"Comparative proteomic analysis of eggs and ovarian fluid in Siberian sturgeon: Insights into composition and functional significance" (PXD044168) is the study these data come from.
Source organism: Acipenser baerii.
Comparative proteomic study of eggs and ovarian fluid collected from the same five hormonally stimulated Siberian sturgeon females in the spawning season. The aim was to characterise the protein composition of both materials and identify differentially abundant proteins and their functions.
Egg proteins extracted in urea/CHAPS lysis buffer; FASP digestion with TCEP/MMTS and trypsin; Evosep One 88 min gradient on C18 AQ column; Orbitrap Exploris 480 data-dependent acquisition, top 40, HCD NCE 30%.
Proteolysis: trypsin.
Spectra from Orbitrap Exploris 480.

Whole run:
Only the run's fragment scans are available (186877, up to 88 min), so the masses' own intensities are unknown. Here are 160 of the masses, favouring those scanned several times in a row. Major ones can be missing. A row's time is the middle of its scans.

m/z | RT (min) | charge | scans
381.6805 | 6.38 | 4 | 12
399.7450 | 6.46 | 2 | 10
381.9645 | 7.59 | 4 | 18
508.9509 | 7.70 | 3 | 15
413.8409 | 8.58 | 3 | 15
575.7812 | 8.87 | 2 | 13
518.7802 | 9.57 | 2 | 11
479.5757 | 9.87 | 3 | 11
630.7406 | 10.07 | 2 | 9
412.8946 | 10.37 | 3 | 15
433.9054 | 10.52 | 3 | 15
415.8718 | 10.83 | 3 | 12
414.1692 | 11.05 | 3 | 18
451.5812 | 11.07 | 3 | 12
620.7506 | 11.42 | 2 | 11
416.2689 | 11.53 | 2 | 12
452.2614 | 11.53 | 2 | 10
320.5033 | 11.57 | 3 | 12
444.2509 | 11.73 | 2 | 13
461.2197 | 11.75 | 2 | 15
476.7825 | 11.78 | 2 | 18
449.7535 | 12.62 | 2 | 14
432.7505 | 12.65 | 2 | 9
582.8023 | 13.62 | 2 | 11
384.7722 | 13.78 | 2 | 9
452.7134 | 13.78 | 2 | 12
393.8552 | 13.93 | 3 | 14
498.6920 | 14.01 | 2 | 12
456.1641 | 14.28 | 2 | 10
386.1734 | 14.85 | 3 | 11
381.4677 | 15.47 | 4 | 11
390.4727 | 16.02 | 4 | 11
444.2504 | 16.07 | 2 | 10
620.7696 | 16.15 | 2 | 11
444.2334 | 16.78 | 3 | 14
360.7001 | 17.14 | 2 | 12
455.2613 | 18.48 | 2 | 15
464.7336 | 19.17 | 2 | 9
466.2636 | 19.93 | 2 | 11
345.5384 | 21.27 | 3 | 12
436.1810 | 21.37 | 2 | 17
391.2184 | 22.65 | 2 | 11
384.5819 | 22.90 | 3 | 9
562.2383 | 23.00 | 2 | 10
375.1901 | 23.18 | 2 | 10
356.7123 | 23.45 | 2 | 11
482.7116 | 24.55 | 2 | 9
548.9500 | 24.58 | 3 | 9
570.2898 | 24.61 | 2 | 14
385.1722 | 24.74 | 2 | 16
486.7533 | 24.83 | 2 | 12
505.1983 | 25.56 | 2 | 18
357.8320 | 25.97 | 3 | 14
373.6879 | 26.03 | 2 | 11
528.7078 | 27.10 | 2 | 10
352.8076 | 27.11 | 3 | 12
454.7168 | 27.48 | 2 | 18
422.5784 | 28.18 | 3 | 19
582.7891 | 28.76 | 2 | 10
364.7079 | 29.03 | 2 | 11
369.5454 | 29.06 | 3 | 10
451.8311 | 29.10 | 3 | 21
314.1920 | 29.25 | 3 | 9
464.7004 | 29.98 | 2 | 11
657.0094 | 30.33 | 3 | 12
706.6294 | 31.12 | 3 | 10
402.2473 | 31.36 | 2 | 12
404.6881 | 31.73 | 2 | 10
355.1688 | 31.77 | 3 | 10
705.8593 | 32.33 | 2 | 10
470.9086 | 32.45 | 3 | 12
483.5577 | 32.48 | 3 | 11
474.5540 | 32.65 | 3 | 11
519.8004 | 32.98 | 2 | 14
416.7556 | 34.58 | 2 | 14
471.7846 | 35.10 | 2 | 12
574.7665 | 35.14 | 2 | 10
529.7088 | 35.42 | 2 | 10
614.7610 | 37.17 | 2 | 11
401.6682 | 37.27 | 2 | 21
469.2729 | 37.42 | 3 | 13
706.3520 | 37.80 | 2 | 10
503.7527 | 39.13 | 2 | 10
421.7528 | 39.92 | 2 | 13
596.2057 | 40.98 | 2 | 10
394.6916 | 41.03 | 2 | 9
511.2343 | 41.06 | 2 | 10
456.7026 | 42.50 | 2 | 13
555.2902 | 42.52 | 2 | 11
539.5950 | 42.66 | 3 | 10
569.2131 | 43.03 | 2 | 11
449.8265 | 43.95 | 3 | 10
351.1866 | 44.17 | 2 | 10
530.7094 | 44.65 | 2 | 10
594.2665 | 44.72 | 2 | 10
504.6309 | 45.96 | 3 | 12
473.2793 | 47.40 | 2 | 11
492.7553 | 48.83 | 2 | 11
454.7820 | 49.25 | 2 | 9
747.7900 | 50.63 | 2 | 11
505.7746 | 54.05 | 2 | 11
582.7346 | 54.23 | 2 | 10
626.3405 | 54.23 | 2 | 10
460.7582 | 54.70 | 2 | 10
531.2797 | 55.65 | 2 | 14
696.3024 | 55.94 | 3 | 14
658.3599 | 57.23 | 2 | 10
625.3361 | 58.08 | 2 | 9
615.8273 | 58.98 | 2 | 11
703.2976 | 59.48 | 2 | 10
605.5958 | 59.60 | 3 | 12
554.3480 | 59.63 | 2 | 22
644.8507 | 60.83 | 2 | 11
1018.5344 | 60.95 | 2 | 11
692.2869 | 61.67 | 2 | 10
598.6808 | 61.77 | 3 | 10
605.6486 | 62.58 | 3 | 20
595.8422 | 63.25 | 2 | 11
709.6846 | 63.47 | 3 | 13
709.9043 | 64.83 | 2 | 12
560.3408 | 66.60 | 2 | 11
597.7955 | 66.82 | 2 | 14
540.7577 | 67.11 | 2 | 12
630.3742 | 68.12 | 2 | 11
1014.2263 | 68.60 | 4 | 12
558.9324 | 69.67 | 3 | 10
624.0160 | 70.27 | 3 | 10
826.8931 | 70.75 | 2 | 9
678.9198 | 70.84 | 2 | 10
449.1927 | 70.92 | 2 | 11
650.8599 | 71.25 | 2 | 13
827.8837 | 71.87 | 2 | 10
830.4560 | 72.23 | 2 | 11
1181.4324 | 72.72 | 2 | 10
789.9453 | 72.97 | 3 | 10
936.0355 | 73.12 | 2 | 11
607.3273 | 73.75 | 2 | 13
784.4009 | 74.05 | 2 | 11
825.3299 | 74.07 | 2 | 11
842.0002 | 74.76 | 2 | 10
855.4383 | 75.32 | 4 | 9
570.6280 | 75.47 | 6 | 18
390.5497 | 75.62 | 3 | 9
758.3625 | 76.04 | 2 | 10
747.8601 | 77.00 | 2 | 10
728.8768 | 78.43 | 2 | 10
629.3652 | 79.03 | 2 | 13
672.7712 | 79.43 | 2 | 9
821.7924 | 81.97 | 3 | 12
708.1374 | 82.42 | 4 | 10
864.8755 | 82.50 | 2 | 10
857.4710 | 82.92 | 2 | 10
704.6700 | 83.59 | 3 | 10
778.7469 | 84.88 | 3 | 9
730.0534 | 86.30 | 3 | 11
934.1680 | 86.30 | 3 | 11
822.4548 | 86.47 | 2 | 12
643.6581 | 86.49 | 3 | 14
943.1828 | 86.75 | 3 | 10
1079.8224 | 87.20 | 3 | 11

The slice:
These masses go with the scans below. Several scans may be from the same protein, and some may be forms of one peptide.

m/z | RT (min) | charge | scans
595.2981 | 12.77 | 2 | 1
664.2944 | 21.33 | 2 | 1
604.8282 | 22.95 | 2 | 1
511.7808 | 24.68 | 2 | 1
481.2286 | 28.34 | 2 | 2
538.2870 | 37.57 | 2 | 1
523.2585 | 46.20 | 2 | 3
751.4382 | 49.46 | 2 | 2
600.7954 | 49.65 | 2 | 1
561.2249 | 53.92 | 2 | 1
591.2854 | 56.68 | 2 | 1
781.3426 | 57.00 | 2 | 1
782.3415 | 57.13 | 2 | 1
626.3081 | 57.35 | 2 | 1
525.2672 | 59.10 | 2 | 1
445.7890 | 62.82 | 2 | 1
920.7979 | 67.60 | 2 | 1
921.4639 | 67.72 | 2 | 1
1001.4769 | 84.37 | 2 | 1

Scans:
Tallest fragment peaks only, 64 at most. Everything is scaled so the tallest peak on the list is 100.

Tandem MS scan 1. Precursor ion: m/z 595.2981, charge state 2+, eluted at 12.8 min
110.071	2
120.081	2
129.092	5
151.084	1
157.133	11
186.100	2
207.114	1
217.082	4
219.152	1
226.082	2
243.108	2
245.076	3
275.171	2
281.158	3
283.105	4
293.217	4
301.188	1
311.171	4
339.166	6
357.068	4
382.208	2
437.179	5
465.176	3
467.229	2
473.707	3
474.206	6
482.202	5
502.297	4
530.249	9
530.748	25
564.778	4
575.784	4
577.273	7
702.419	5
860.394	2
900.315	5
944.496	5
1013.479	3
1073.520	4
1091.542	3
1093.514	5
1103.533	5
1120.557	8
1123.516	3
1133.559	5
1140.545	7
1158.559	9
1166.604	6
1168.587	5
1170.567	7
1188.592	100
Ions assigned: y2 (275.171), y4 (502.297), y5^2 (301.188), y6 (702.419), b2 (245.076), a2 (217.082)
Assignment: DENQTVNLQK at M+1
ID confidence: fair
Source protein: Annexin (EOD39_7821, A0A662YX26, Acipenser ruthenus), if the peptide is right

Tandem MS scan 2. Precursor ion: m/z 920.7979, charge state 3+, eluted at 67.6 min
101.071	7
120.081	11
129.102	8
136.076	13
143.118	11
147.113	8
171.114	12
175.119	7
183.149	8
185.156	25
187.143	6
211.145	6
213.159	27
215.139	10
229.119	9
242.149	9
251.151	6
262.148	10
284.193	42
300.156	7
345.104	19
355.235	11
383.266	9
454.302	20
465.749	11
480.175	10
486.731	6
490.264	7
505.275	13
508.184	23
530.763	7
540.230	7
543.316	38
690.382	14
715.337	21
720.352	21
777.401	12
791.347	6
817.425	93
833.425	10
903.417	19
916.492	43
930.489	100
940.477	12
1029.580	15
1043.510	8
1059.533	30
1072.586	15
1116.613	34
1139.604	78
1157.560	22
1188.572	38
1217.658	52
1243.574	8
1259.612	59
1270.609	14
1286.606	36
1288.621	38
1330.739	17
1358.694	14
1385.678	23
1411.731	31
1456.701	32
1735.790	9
Ions assigned: y1 (175.119), y2 (262.148), y4 (490.264), y6 (720.352), y7 (833.425), y8 (930.489), y8^2 (465.749), y9 (1059.533), y10 (1188.572), y11 (1259.612), y12 (1358.694), b5^2 (300.156), b9^2 (530.763), b11 (1288.621), b2-H2O^2 (120.081), b8-NH3^2 (486.731), b11-H2O (1270.609), b14-H2O^2 (777.401), a1 (101.071)
Assignment: QKEVNENFAIDLVAEEPITEVESR at M+1
ID confidence: firm
Source protein: NADH dehydrogenase [ubiquinone] iron-sulfur protein 6, mitochondrial (EOD39_0914, A0A444UK89, Acipenser ruthenus)

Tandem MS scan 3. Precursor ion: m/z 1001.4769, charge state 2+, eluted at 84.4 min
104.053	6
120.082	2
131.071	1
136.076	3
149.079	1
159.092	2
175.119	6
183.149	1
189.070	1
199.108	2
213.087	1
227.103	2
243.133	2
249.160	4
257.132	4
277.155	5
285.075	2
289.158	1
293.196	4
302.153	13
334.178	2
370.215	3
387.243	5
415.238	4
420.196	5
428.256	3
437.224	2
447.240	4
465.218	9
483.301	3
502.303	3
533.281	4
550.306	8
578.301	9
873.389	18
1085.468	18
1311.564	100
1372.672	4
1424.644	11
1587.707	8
Ions assigned: y1 (175.119), y6 (873.389), y8 (1085.468), y10 (1311.564), y11 (1424.644), y12 (1587.707), b3 (302.153), b4 (415.238), b5 (578.301), a4 (387.243), a5 (550.306), internal GM (189.070), internal PE-CO (199.108), internal PD (213.087), internal PE (227.103), internal LY-CO (249.160), internal LY (277.155), internal GMLY (465.218), imm. M (104.053), imm. Y (136.076), imm. W (159.092)
Assignment: LGMLYIPEPDAYYWDR
ID confidence: good
Source protein: NADH dehydrogenase [ubiquinone] 1 alpha subcomplex subunit 10, mitochondrial (NDUFA10, A0AAD8G1S8, Acipenser oxyrinchus)

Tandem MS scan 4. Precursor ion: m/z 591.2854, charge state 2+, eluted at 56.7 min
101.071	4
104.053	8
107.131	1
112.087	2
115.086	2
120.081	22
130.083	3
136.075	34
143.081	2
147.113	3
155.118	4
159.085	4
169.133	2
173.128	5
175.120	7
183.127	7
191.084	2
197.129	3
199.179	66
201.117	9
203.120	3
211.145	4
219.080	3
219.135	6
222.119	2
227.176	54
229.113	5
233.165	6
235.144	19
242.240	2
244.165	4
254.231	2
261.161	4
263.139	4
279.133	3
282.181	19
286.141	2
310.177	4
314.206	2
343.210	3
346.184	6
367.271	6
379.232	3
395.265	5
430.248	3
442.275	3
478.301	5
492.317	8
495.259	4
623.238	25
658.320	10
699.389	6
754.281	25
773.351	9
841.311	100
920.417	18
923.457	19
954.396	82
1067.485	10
Ions assigned: y1 (175.120), y3 (346.184), y5 (623.238), y6 (754.281), y7 (841.311), y8 (954.396), y9 (1067.485), b2 (227.176), a2 (199.179), internal SM-CO (191.084), internal SM (219.080), internal LIS (314.206), imm. Q (101.071), imm. M (104.053), imm. R-NH3 (112.087)
Assignment: LLISMC(mmts)QGNR at M+1
ID confidence: firm
Source protein: Annexin (EOD39_7821, A0A662YX26, Acipenser ruthenus)

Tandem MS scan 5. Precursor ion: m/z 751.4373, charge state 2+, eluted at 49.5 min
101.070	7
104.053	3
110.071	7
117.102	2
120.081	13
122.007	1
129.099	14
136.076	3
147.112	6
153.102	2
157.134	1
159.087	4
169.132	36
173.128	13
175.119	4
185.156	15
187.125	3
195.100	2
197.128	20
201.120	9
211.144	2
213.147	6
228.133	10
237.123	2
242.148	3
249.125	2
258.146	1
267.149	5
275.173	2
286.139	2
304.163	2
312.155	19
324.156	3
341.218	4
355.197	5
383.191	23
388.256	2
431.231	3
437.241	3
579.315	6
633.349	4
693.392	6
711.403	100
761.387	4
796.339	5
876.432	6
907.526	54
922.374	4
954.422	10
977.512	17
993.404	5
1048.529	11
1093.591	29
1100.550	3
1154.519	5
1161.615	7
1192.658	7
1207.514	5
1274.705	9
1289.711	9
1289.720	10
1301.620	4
Ions assigned: nothing assigned
Assignment: no peptide assigned

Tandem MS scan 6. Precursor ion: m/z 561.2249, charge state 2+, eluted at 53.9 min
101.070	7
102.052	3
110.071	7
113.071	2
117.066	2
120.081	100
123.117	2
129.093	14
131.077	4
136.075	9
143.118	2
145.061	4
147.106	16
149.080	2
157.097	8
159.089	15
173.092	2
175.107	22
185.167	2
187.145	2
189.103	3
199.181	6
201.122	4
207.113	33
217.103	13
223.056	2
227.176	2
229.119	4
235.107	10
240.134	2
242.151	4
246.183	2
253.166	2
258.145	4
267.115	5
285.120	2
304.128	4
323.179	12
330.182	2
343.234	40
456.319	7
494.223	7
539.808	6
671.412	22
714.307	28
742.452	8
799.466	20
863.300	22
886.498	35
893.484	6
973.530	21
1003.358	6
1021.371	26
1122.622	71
Ions assigned: y4 (494.223), y6 (714.307), y7 (863.300), y9 (1021.371), b2 (157.097), b3 (258.145), y9-H2O (1003.358), b3-H2O (240.134), imm. Y (136.075)
Assignment: VGTC(mmts)GYC(mmts)GLR at M+1
ID confidence: firm
Source protein: NADH dehydrogenase [ubiquinone] iron-sulfur protein 6, mitochondrial (EOD39_0914, A0A444UK89, Acipenser ruthenus)

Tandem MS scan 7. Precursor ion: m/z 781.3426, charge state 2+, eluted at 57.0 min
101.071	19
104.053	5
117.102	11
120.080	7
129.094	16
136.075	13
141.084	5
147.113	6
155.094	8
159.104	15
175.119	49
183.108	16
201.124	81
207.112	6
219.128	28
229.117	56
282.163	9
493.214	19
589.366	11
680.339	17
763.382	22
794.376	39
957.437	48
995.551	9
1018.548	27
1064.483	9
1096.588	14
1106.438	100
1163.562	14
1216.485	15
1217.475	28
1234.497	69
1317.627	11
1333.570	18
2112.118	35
Ions assigned: y1 (175.119), y5 (680.339), y6 (794.376), y7 (957.437), y8 (1106.438), y9 (1234.497), y10 (1333.570), b2 (229.117), y9-H2O (1216.485), y9-NH3 (1217.475), a2 (201.124), imm. Q (101.071), imm. F (120.080), imm. Y (136.075)
Assignment: DIVQC(mmts)YNTEFQR
ID confidence: firm
Source protein: Annexin (EOD39_7821, A0A662YX26, Acipenser ruthenus)

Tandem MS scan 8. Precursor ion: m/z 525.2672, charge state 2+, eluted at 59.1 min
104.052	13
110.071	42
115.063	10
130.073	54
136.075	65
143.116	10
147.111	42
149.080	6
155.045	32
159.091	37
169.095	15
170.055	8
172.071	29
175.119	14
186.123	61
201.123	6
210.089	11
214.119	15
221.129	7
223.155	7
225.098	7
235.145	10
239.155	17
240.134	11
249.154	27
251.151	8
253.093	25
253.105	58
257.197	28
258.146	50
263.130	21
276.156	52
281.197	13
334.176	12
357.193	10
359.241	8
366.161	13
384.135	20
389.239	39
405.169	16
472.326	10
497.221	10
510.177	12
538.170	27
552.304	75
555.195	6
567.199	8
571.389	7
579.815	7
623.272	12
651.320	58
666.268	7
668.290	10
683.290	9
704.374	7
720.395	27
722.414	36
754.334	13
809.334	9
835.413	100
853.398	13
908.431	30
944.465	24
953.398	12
Ions assigned: y1 (175.119), y3 (359.241), y4 (472.326), y5 (571.389), y6 (720.395), y7 (835.413), b2 (214.119), a2 (186.123)
Assignment: NVDC(mmts)VLLAR at M+1
ID confidence: firm
Source protein: S-methyl-5'-thioadenosine phosphorylase (MTAP, A0A662YIV6, Acipenser ruthenus)

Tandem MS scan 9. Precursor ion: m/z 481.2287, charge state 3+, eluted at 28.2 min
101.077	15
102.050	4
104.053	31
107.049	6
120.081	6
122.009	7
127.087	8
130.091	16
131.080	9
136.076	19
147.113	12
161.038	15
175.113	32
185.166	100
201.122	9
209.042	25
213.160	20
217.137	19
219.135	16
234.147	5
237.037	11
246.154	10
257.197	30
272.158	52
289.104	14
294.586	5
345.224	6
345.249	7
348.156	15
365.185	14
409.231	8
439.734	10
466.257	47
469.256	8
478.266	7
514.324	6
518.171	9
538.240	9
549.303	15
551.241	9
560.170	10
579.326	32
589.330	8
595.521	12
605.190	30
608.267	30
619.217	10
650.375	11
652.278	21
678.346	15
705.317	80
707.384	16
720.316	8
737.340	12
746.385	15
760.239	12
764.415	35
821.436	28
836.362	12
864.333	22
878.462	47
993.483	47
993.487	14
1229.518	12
Ions assigned: y3 (409.231), y4 (466.257), y6 (650.375), y8 (764.415), y9 (821.436), y10 (878.462), y10^2 (439.734), y11 (993.487), y13 (1229.518), b2 (213.160), a2 (185.166)
Assignment: VISC(mmts)DGGGGALGHPR
ID confidence: firm
Source protein: NADH dehydrogenase [ubiquinone] iron-sulfur protein 6, mitochondrial (EOD39_0914, A0A444UK89, Acipenser ruthenus)

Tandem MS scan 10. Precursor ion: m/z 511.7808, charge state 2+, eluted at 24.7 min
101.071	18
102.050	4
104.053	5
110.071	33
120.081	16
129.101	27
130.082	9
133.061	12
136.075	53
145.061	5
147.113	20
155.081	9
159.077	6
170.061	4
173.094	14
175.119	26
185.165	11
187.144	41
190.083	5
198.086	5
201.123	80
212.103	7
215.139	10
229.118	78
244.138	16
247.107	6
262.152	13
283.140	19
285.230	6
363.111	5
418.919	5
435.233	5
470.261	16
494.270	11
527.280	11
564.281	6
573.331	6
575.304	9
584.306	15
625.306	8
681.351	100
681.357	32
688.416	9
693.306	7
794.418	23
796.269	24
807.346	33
Ions assigned: y1 (147.113), y4 (470.261), y5 (527.280), y6 (584.306), y7 (681.357), b2 (229.118), y1-H2O (129.101), a2 (201.123), internal PGG (212.103)
Assignment: VELPGGPPEK
ID confidence: good
Source protein: Flocculation protein FLO11-like (AOXY_G11027, A0AAD8DEB2, Acipenser oxyrinchus)

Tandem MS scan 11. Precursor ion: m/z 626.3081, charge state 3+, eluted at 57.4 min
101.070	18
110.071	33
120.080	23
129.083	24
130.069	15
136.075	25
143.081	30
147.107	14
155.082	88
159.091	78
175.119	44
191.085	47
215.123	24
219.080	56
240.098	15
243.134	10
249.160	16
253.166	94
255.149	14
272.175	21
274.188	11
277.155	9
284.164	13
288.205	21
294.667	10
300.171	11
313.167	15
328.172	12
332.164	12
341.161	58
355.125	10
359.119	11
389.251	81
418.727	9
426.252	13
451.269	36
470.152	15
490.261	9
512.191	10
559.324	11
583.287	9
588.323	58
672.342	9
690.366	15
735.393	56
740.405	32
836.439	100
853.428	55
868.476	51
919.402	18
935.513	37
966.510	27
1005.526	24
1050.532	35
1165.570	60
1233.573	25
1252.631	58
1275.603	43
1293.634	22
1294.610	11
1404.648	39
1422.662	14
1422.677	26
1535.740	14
Ions assigned: y1 (175.119), y2 (288.205), y3 (451.269), y4 (588.323), y4^2 (294.667), y5 (735.393), y6 (836.439), y6^2 (418.727), y7 (935.513), y8 (1050.532), y9 (1165.570), y10 (1293.634), y11 (1422.662), y12 (1535.740), b2 (155.082), b3 (341.161), b5 (583.287), y10-H2O (1275.603), y11-H2O (1404.648), a3 (313.167), internal LE (243.134), internal YI-CO (249.160), internal WL-CO (272.175), internal YI (277.155), internal WL (300.171), internal QDD (359.119), imm. Q (101.070), imm. H (110.071), imm. F (120.080), imm. Y (136.075), imm. W (159.091)
Assignment: GPWLEQDDVTFHYIR at M+1
ID confidence: firm
Source protein: NADH dehydrogenase [ubiquinone] 1 alpha subcomplex subunit 10, mitochondrial (NDUFA10, A0AAD8G1S8, Acipenser oxyrinchus)

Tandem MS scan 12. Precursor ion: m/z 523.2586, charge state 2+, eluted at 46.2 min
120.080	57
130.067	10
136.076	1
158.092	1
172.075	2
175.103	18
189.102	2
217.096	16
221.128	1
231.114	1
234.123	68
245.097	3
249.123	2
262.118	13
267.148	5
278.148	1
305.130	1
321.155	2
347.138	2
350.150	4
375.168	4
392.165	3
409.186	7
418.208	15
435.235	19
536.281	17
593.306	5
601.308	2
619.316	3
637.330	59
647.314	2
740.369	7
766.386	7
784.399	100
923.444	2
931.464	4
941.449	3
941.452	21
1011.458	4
Ions assigned: y3 (435.235), y4 (536.281), y5 (637.330), y6 (784.399), y7 (931.464), b2 (262.118), b3 (409.186), y1-NH3 (158.092), y2-NH3 (321.155), y3-NH3 (418.208), y5-H2O (619.316), y6-H2O (766.386), a2 (234.123), internal FT-CO (221.128), internal FT-H2O (231.114), internal FT (249.123), imm. F (120.080), imm. Y (136.076)
Assignment: NFFTTPYR
ID confidence: firm
Source protein: Flocculation protein FLO11-like (AOXY_G11027, A0AAD8DEB2, Acipenser oxyrinchus)

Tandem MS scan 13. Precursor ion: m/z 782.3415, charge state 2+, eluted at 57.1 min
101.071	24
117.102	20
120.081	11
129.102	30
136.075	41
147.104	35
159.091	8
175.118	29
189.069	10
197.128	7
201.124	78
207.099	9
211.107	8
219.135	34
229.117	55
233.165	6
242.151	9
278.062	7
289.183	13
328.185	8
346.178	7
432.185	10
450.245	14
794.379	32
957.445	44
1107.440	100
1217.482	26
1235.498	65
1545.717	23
Ions assigned: y1 (175.118), y3 (450.245), y6 (794.379), y7 (957.445), b2 (229.117), b3 (328.185), y9-NH3 (1217.482), b2-H2O (211.107), a2 (201.124), internal QC(mmts) (278.062), imm. Q (101.071), imm. F (120.081), imm. Y (136.075)
Assignment: DIVQC(mmts)YNTEFQR at M+2
ID confidence: fair
Also possible: DIVQ(deam)C(mmts)YNTEFQR at M+1 [speculative]
The 1 Da shift has two readings: isotope or deamidation.
Source protein: Annexin (EOD39_7821, A0A662YX26, Acipenser ruthenus)

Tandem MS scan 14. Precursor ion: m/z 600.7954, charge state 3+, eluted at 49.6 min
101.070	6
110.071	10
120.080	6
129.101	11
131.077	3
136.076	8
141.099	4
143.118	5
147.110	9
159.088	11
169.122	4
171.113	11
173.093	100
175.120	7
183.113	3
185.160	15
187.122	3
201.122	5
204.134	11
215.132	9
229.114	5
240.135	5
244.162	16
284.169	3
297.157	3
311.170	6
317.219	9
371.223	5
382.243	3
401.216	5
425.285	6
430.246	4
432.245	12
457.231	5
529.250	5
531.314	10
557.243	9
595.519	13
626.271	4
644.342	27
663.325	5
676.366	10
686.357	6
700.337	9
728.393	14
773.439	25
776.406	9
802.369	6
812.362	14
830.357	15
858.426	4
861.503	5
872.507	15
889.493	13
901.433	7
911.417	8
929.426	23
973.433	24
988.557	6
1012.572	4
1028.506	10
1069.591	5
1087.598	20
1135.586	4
Ions assigned: nothing assigned
Assignment: unassigned
Part of the spectrum fits: LGGTVELVDIGK, 2+, precursor 600.85. Ions: b2 (171.113), y2 (204.134), y3 (317.219), y4 (432.245), y5 (531.314), y7 (773.439), y8 (872.507), y11 (1087.598)

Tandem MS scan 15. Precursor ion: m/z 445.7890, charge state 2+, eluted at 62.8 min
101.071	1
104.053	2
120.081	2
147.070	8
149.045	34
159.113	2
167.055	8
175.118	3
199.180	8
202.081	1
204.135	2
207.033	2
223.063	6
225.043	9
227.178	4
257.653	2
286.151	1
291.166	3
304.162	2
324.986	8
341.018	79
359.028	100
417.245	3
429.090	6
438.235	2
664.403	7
Ions assigned: y2 (204.135), y3 (291.166), y4 (438.235), y6 (664.403), b2 (227.178), a2 (199.180), imm. F (120.081)
Assignment: LILLFSGK
ID confidence: fair
Source protein: Phosphomevalonate kinase (PMVK, A0AAD8FWP8, Acipenser oxyrinchus), if the peptide is right

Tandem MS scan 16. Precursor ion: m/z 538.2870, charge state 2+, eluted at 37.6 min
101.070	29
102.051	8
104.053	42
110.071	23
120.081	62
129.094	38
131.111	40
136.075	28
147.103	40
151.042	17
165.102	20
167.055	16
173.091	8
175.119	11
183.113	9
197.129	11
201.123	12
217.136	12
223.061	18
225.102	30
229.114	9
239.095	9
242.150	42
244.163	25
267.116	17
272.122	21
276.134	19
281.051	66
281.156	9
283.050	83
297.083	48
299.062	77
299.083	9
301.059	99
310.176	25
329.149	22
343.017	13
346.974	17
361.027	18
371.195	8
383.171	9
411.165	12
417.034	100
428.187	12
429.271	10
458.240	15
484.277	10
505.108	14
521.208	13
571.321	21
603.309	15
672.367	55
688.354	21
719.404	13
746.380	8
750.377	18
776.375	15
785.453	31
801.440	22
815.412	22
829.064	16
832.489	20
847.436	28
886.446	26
Ions assigned: y1 (175.119), y4 (458.240), y5 (571.321), y6 (672.367), y7 (785.453), b7 (746.380), imm. M (104.053)
Assignment: GTMLTIEGPR at M+1
ID confidence: good
Source protein: S-methyl-5'-thioadenosine phosphorylase (MTAP, A0A662YIV6, Acipenser ruthenus)

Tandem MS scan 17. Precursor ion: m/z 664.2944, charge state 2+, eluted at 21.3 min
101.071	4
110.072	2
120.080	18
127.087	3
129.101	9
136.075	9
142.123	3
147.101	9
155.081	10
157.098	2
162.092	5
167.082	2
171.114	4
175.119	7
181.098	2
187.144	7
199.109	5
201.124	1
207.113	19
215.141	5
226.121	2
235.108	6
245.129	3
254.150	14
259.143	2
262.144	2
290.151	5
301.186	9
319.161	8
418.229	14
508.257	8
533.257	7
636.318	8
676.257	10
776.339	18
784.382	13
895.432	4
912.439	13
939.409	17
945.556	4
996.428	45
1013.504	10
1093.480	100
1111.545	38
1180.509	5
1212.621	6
Ions assigned: y3 (319.161), y4 (418.229), y5 (533.257), y7 (776.339), y8 (939.409), y9 (996.428), y10 (1093.480), y11 (1180.509), b2 (235.108), y1-H2O (129.101), a2 (207.113), internal PG-CO (127.087), internal PG (155.081), internal VG (157.098), internal PGYNED (676.257), imm. F (120.080), imm. Y (136.075)
Assignment: FSPGYNEDVGDK
ID confidence: firm
Source protein: NADH dehydrogenase [ubiquinone] 1 alpha subcomplex subunit 10, mitochondrial (NDUFA10, A0AAD8G1S8, Acipenser oxyrinchus)

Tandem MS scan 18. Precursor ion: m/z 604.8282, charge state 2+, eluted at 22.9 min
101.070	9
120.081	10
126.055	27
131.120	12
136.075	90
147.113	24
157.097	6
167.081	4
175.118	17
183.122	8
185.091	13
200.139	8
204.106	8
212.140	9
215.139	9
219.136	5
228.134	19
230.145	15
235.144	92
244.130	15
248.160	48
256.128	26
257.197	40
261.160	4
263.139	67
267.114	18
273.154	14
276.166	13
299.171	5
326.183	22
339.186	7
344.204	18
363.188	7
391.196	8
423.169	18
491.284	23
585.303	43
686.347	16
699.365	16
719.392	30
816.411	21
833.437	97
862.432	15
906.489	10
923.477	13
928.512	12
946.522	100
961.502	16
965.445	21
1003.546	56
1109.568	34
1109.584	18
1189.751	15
Ions assigned: y1 (147.113), y2 (248.160), y3 (363.188), y4 (491.284), y6 (719.392), y7 (833.437), y8 (946.522), y9 (1109.584), b2 (263.139), b8 (961.502), y7-NH3 (816.411), y8-H2O (928.512), a2 (235.144), internal IN-CO (200.139), internal IN (228.134), internal DK (244.130), internal YIN (391.196), imm. Y (136.075)
Assignment: VYINLDKDTK
ID confidence: firm
Source protein: NADH dehydrogenase [ubiquinone] iron-sulfur protein 6, mitochondrial (EOD39_0914, A0A444UK89, Acipenser ruthenus)

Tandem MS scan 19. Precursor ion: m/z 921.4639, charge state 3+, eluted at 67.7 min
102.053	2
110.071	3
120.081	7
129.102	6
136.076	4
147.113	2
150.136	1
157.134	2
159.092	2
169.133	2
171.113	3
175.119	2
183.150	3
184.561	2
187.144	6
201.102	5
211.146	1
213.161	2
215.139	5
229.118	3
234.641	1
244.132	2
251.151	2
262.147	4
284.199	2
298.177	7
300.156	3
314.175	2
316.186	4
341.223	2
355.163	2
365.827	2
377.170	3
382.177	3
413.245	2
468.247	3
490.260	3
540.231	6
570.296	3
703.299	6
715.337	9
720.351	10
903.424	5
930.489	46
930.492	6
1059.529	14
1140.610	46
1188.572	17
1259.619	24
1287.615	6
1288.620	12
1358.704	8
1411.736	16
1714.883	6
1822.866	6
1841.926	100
Ions assigned: y1 (175.119), y2 (262.147), y4 (490.260), y6 (720.351), y8 (930.489), y9 (1059.529), y10 (1188.572), y11 (1259.619), b5^2 (300.156), b11 (1288.620), b2-H2O^2 (120.081), b4-NH3 (468.247)
Assignment: QKEVNENFAIDLVAEEPITEVESR at M+3
ID confidence: good
Source protein: NADH dehydrogenase [ubiquinone] iron-sulfur protein 6, mitochondrial (EOD39_0914, A0A444UK89, Acipenser ruthenus)

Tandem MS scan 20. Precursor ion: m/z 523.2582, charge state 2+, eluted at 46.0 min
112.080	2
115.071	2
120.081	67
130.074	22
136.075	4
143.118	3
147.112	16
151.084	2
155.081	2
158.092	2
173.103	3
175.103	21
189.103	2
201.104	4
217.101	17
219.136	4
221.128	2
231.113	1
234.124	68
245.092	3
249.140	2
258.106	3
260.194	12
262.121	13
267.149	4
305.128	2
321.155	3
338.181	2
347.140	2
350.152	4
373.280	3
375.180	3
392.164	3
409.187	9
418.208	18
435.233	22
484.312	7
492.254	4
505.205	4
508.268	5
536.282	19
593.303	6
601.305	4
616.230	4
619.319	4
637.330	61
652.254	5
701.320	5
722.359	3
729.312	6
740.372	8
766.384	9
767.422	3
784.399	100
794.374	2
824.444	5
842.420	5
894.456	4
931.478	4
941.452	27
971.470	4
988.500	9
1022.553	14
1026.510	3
The same precursor as scan 12 and at about the same time. Recurring here: scan 12's b2, b3, y3, y4, y5 and y6.
Ions assigned: y2 (338.181), y3 (435.233), y4 (536.282), y5 (637.330), y6 (784.399), b2 (262.121), b3 (409.187), y1-NH3 (158.092), y2-NH3 (321.155), y3-NH3 (418.208), y5-H2O (619.319), y6-H2O (766.384), b2-NH3 (245.092), b3-NH3 (392.164), a2 (234.124), imm. F (120.081), imm. Y (136.075)
Assignment: NFFTTPYR
ID confidence: firm
Source protein: Flocculation protein FLO11-like (AOXY_G11027, A0AAD8DEB2, Acipenser oxyrinchus)

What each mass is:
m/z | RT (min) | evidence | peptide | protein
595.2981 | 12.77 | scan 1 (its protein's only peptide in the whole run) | DENQTVNLQK at M+1 (uncertain) | Annexin (A0A662YX26), if the peptide is right (rests on one peptide)
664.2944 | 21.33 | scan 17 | FSPGYNEDVGDK | NDUFA10
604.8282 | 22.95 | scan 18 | VYINLDKDTK | NADH dehydrogenase [ubiquinone] iron-sulfur protein 6, mitochondrial (A0A444UK89)
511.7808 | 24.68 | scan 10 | VELPGGPPEK | Flocculation protein FLO11-like (A0AAD8DEB2)
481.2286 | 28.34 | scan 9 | VISC(mmts)DGGGGALGHPR | NADH dehydrogenase [ubiquinone] iron-sulfur protein 6, mitochondrial (A0A444UK89)
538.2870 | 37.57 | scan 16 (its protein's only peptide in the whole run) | GTMLTIEGPR at M+1 | MTAP (rests on one peptide)
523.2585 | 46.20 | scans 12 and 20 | NFFTTPYR | Flocculation protein FLO11-like (A0AAD8DEB2)
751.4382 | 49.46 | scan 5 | no label | -
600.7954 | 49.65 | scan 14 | no label | -
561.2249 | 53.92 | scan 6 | VGTC(mmts)GYC(mmts)GLR at M+1 | NADH dehydrogenase [ubiquinone] iron-sulfur protein 6, mitochondrial (A0A444UK89)
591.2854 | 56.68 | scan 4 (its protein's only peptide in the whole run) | LLISMC(mmts)QGNR at M+1 | Annexin (A0A662YX26) (rests on one peptide)
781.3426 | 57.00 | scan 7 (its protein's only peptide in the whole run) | DIVQC(mmts)YNTEFQR | Annexin (A0A662YX26) (rests on one peptide)
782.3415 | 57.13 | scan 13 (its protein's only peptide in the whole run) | DIVQC(mmts)YNTEFQR at M+2 (uncertain) | Annexin (A0A662YX26) (rests on one peptide)
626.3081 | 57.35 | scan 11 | GPWLEQDDVTFHYIR at M+1 | NDUFA10
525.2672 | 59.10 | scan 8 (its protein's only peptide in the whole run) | NVDC(mmts)VLLAR at M+1 | MTAP (rests on one peptide)
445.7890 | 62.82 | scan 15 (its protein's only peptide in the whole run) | LILLFSGK (uncertain) | PMVK, if the peptide is right (rests on one peptide)
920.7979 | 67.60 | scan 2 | QKEVNENFAIDLVAEEPITEVESR at M+1 | NADH dehydrogenase [ubiquinone] iron-sulfur protein 6, mitochondrial (A0A444UK89)
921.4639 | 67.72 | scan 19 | QKEVNENFAIDLVAEEPITEVESR at M+3 | NADH dehydrogenase [ubiquinone] iron-sulfur protein 6, mitochondrial (A0A444UK89)
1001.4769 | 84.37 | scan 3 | LGMLYIPEPDAYYWDR | NDUFA10

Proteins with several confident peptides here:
- Scans 2, 6, 9, 18 and 19: 4 peptides of NADH dehydrogenase [ubiquinone] iron-sulfur protein 6, mitochondrial (EOD39_0914, A0A444UK89, Acipenser ruthenus). These scans cover residues 153-211 of its 218 residues.
- Scans 3, 11 and 17: 3 peptides of NADH dehydrogenase [ubiquinone] 1 alpha subcomplex subunit 10, mitochondrial (NDUFA10, A0AAD8G1S8, Acipenser oxyrinchus). These scans cover residues 85-100, 281-295 and 339-350 of its 355 residues.
- Scans 4, 7 and 13: 2 peptides of Annexin (EOD39_7821, A0A662YX26, Acipenser ruthenus). These scans cover residues 208-219 and 236-245 of its 402 residues. Scan 1 may belong here too.
- Scans 8 and 16: 2 peptides of S-methyl-5'-thioadenosine phosphorylase (MTAP, A0A662YIV6, Acipenser ruthenus). These scans cover residues 723-731 and 838-847 of its 954 residues.
- Scans 10, 12 and 20: 2 peptides of Flocculation protein FLO11-like (AOXY_G11027, A0AAD8DEB2, Acipenser oxyrinchus). These scans cover residues 194-201 and 311-320 of its 368 residues.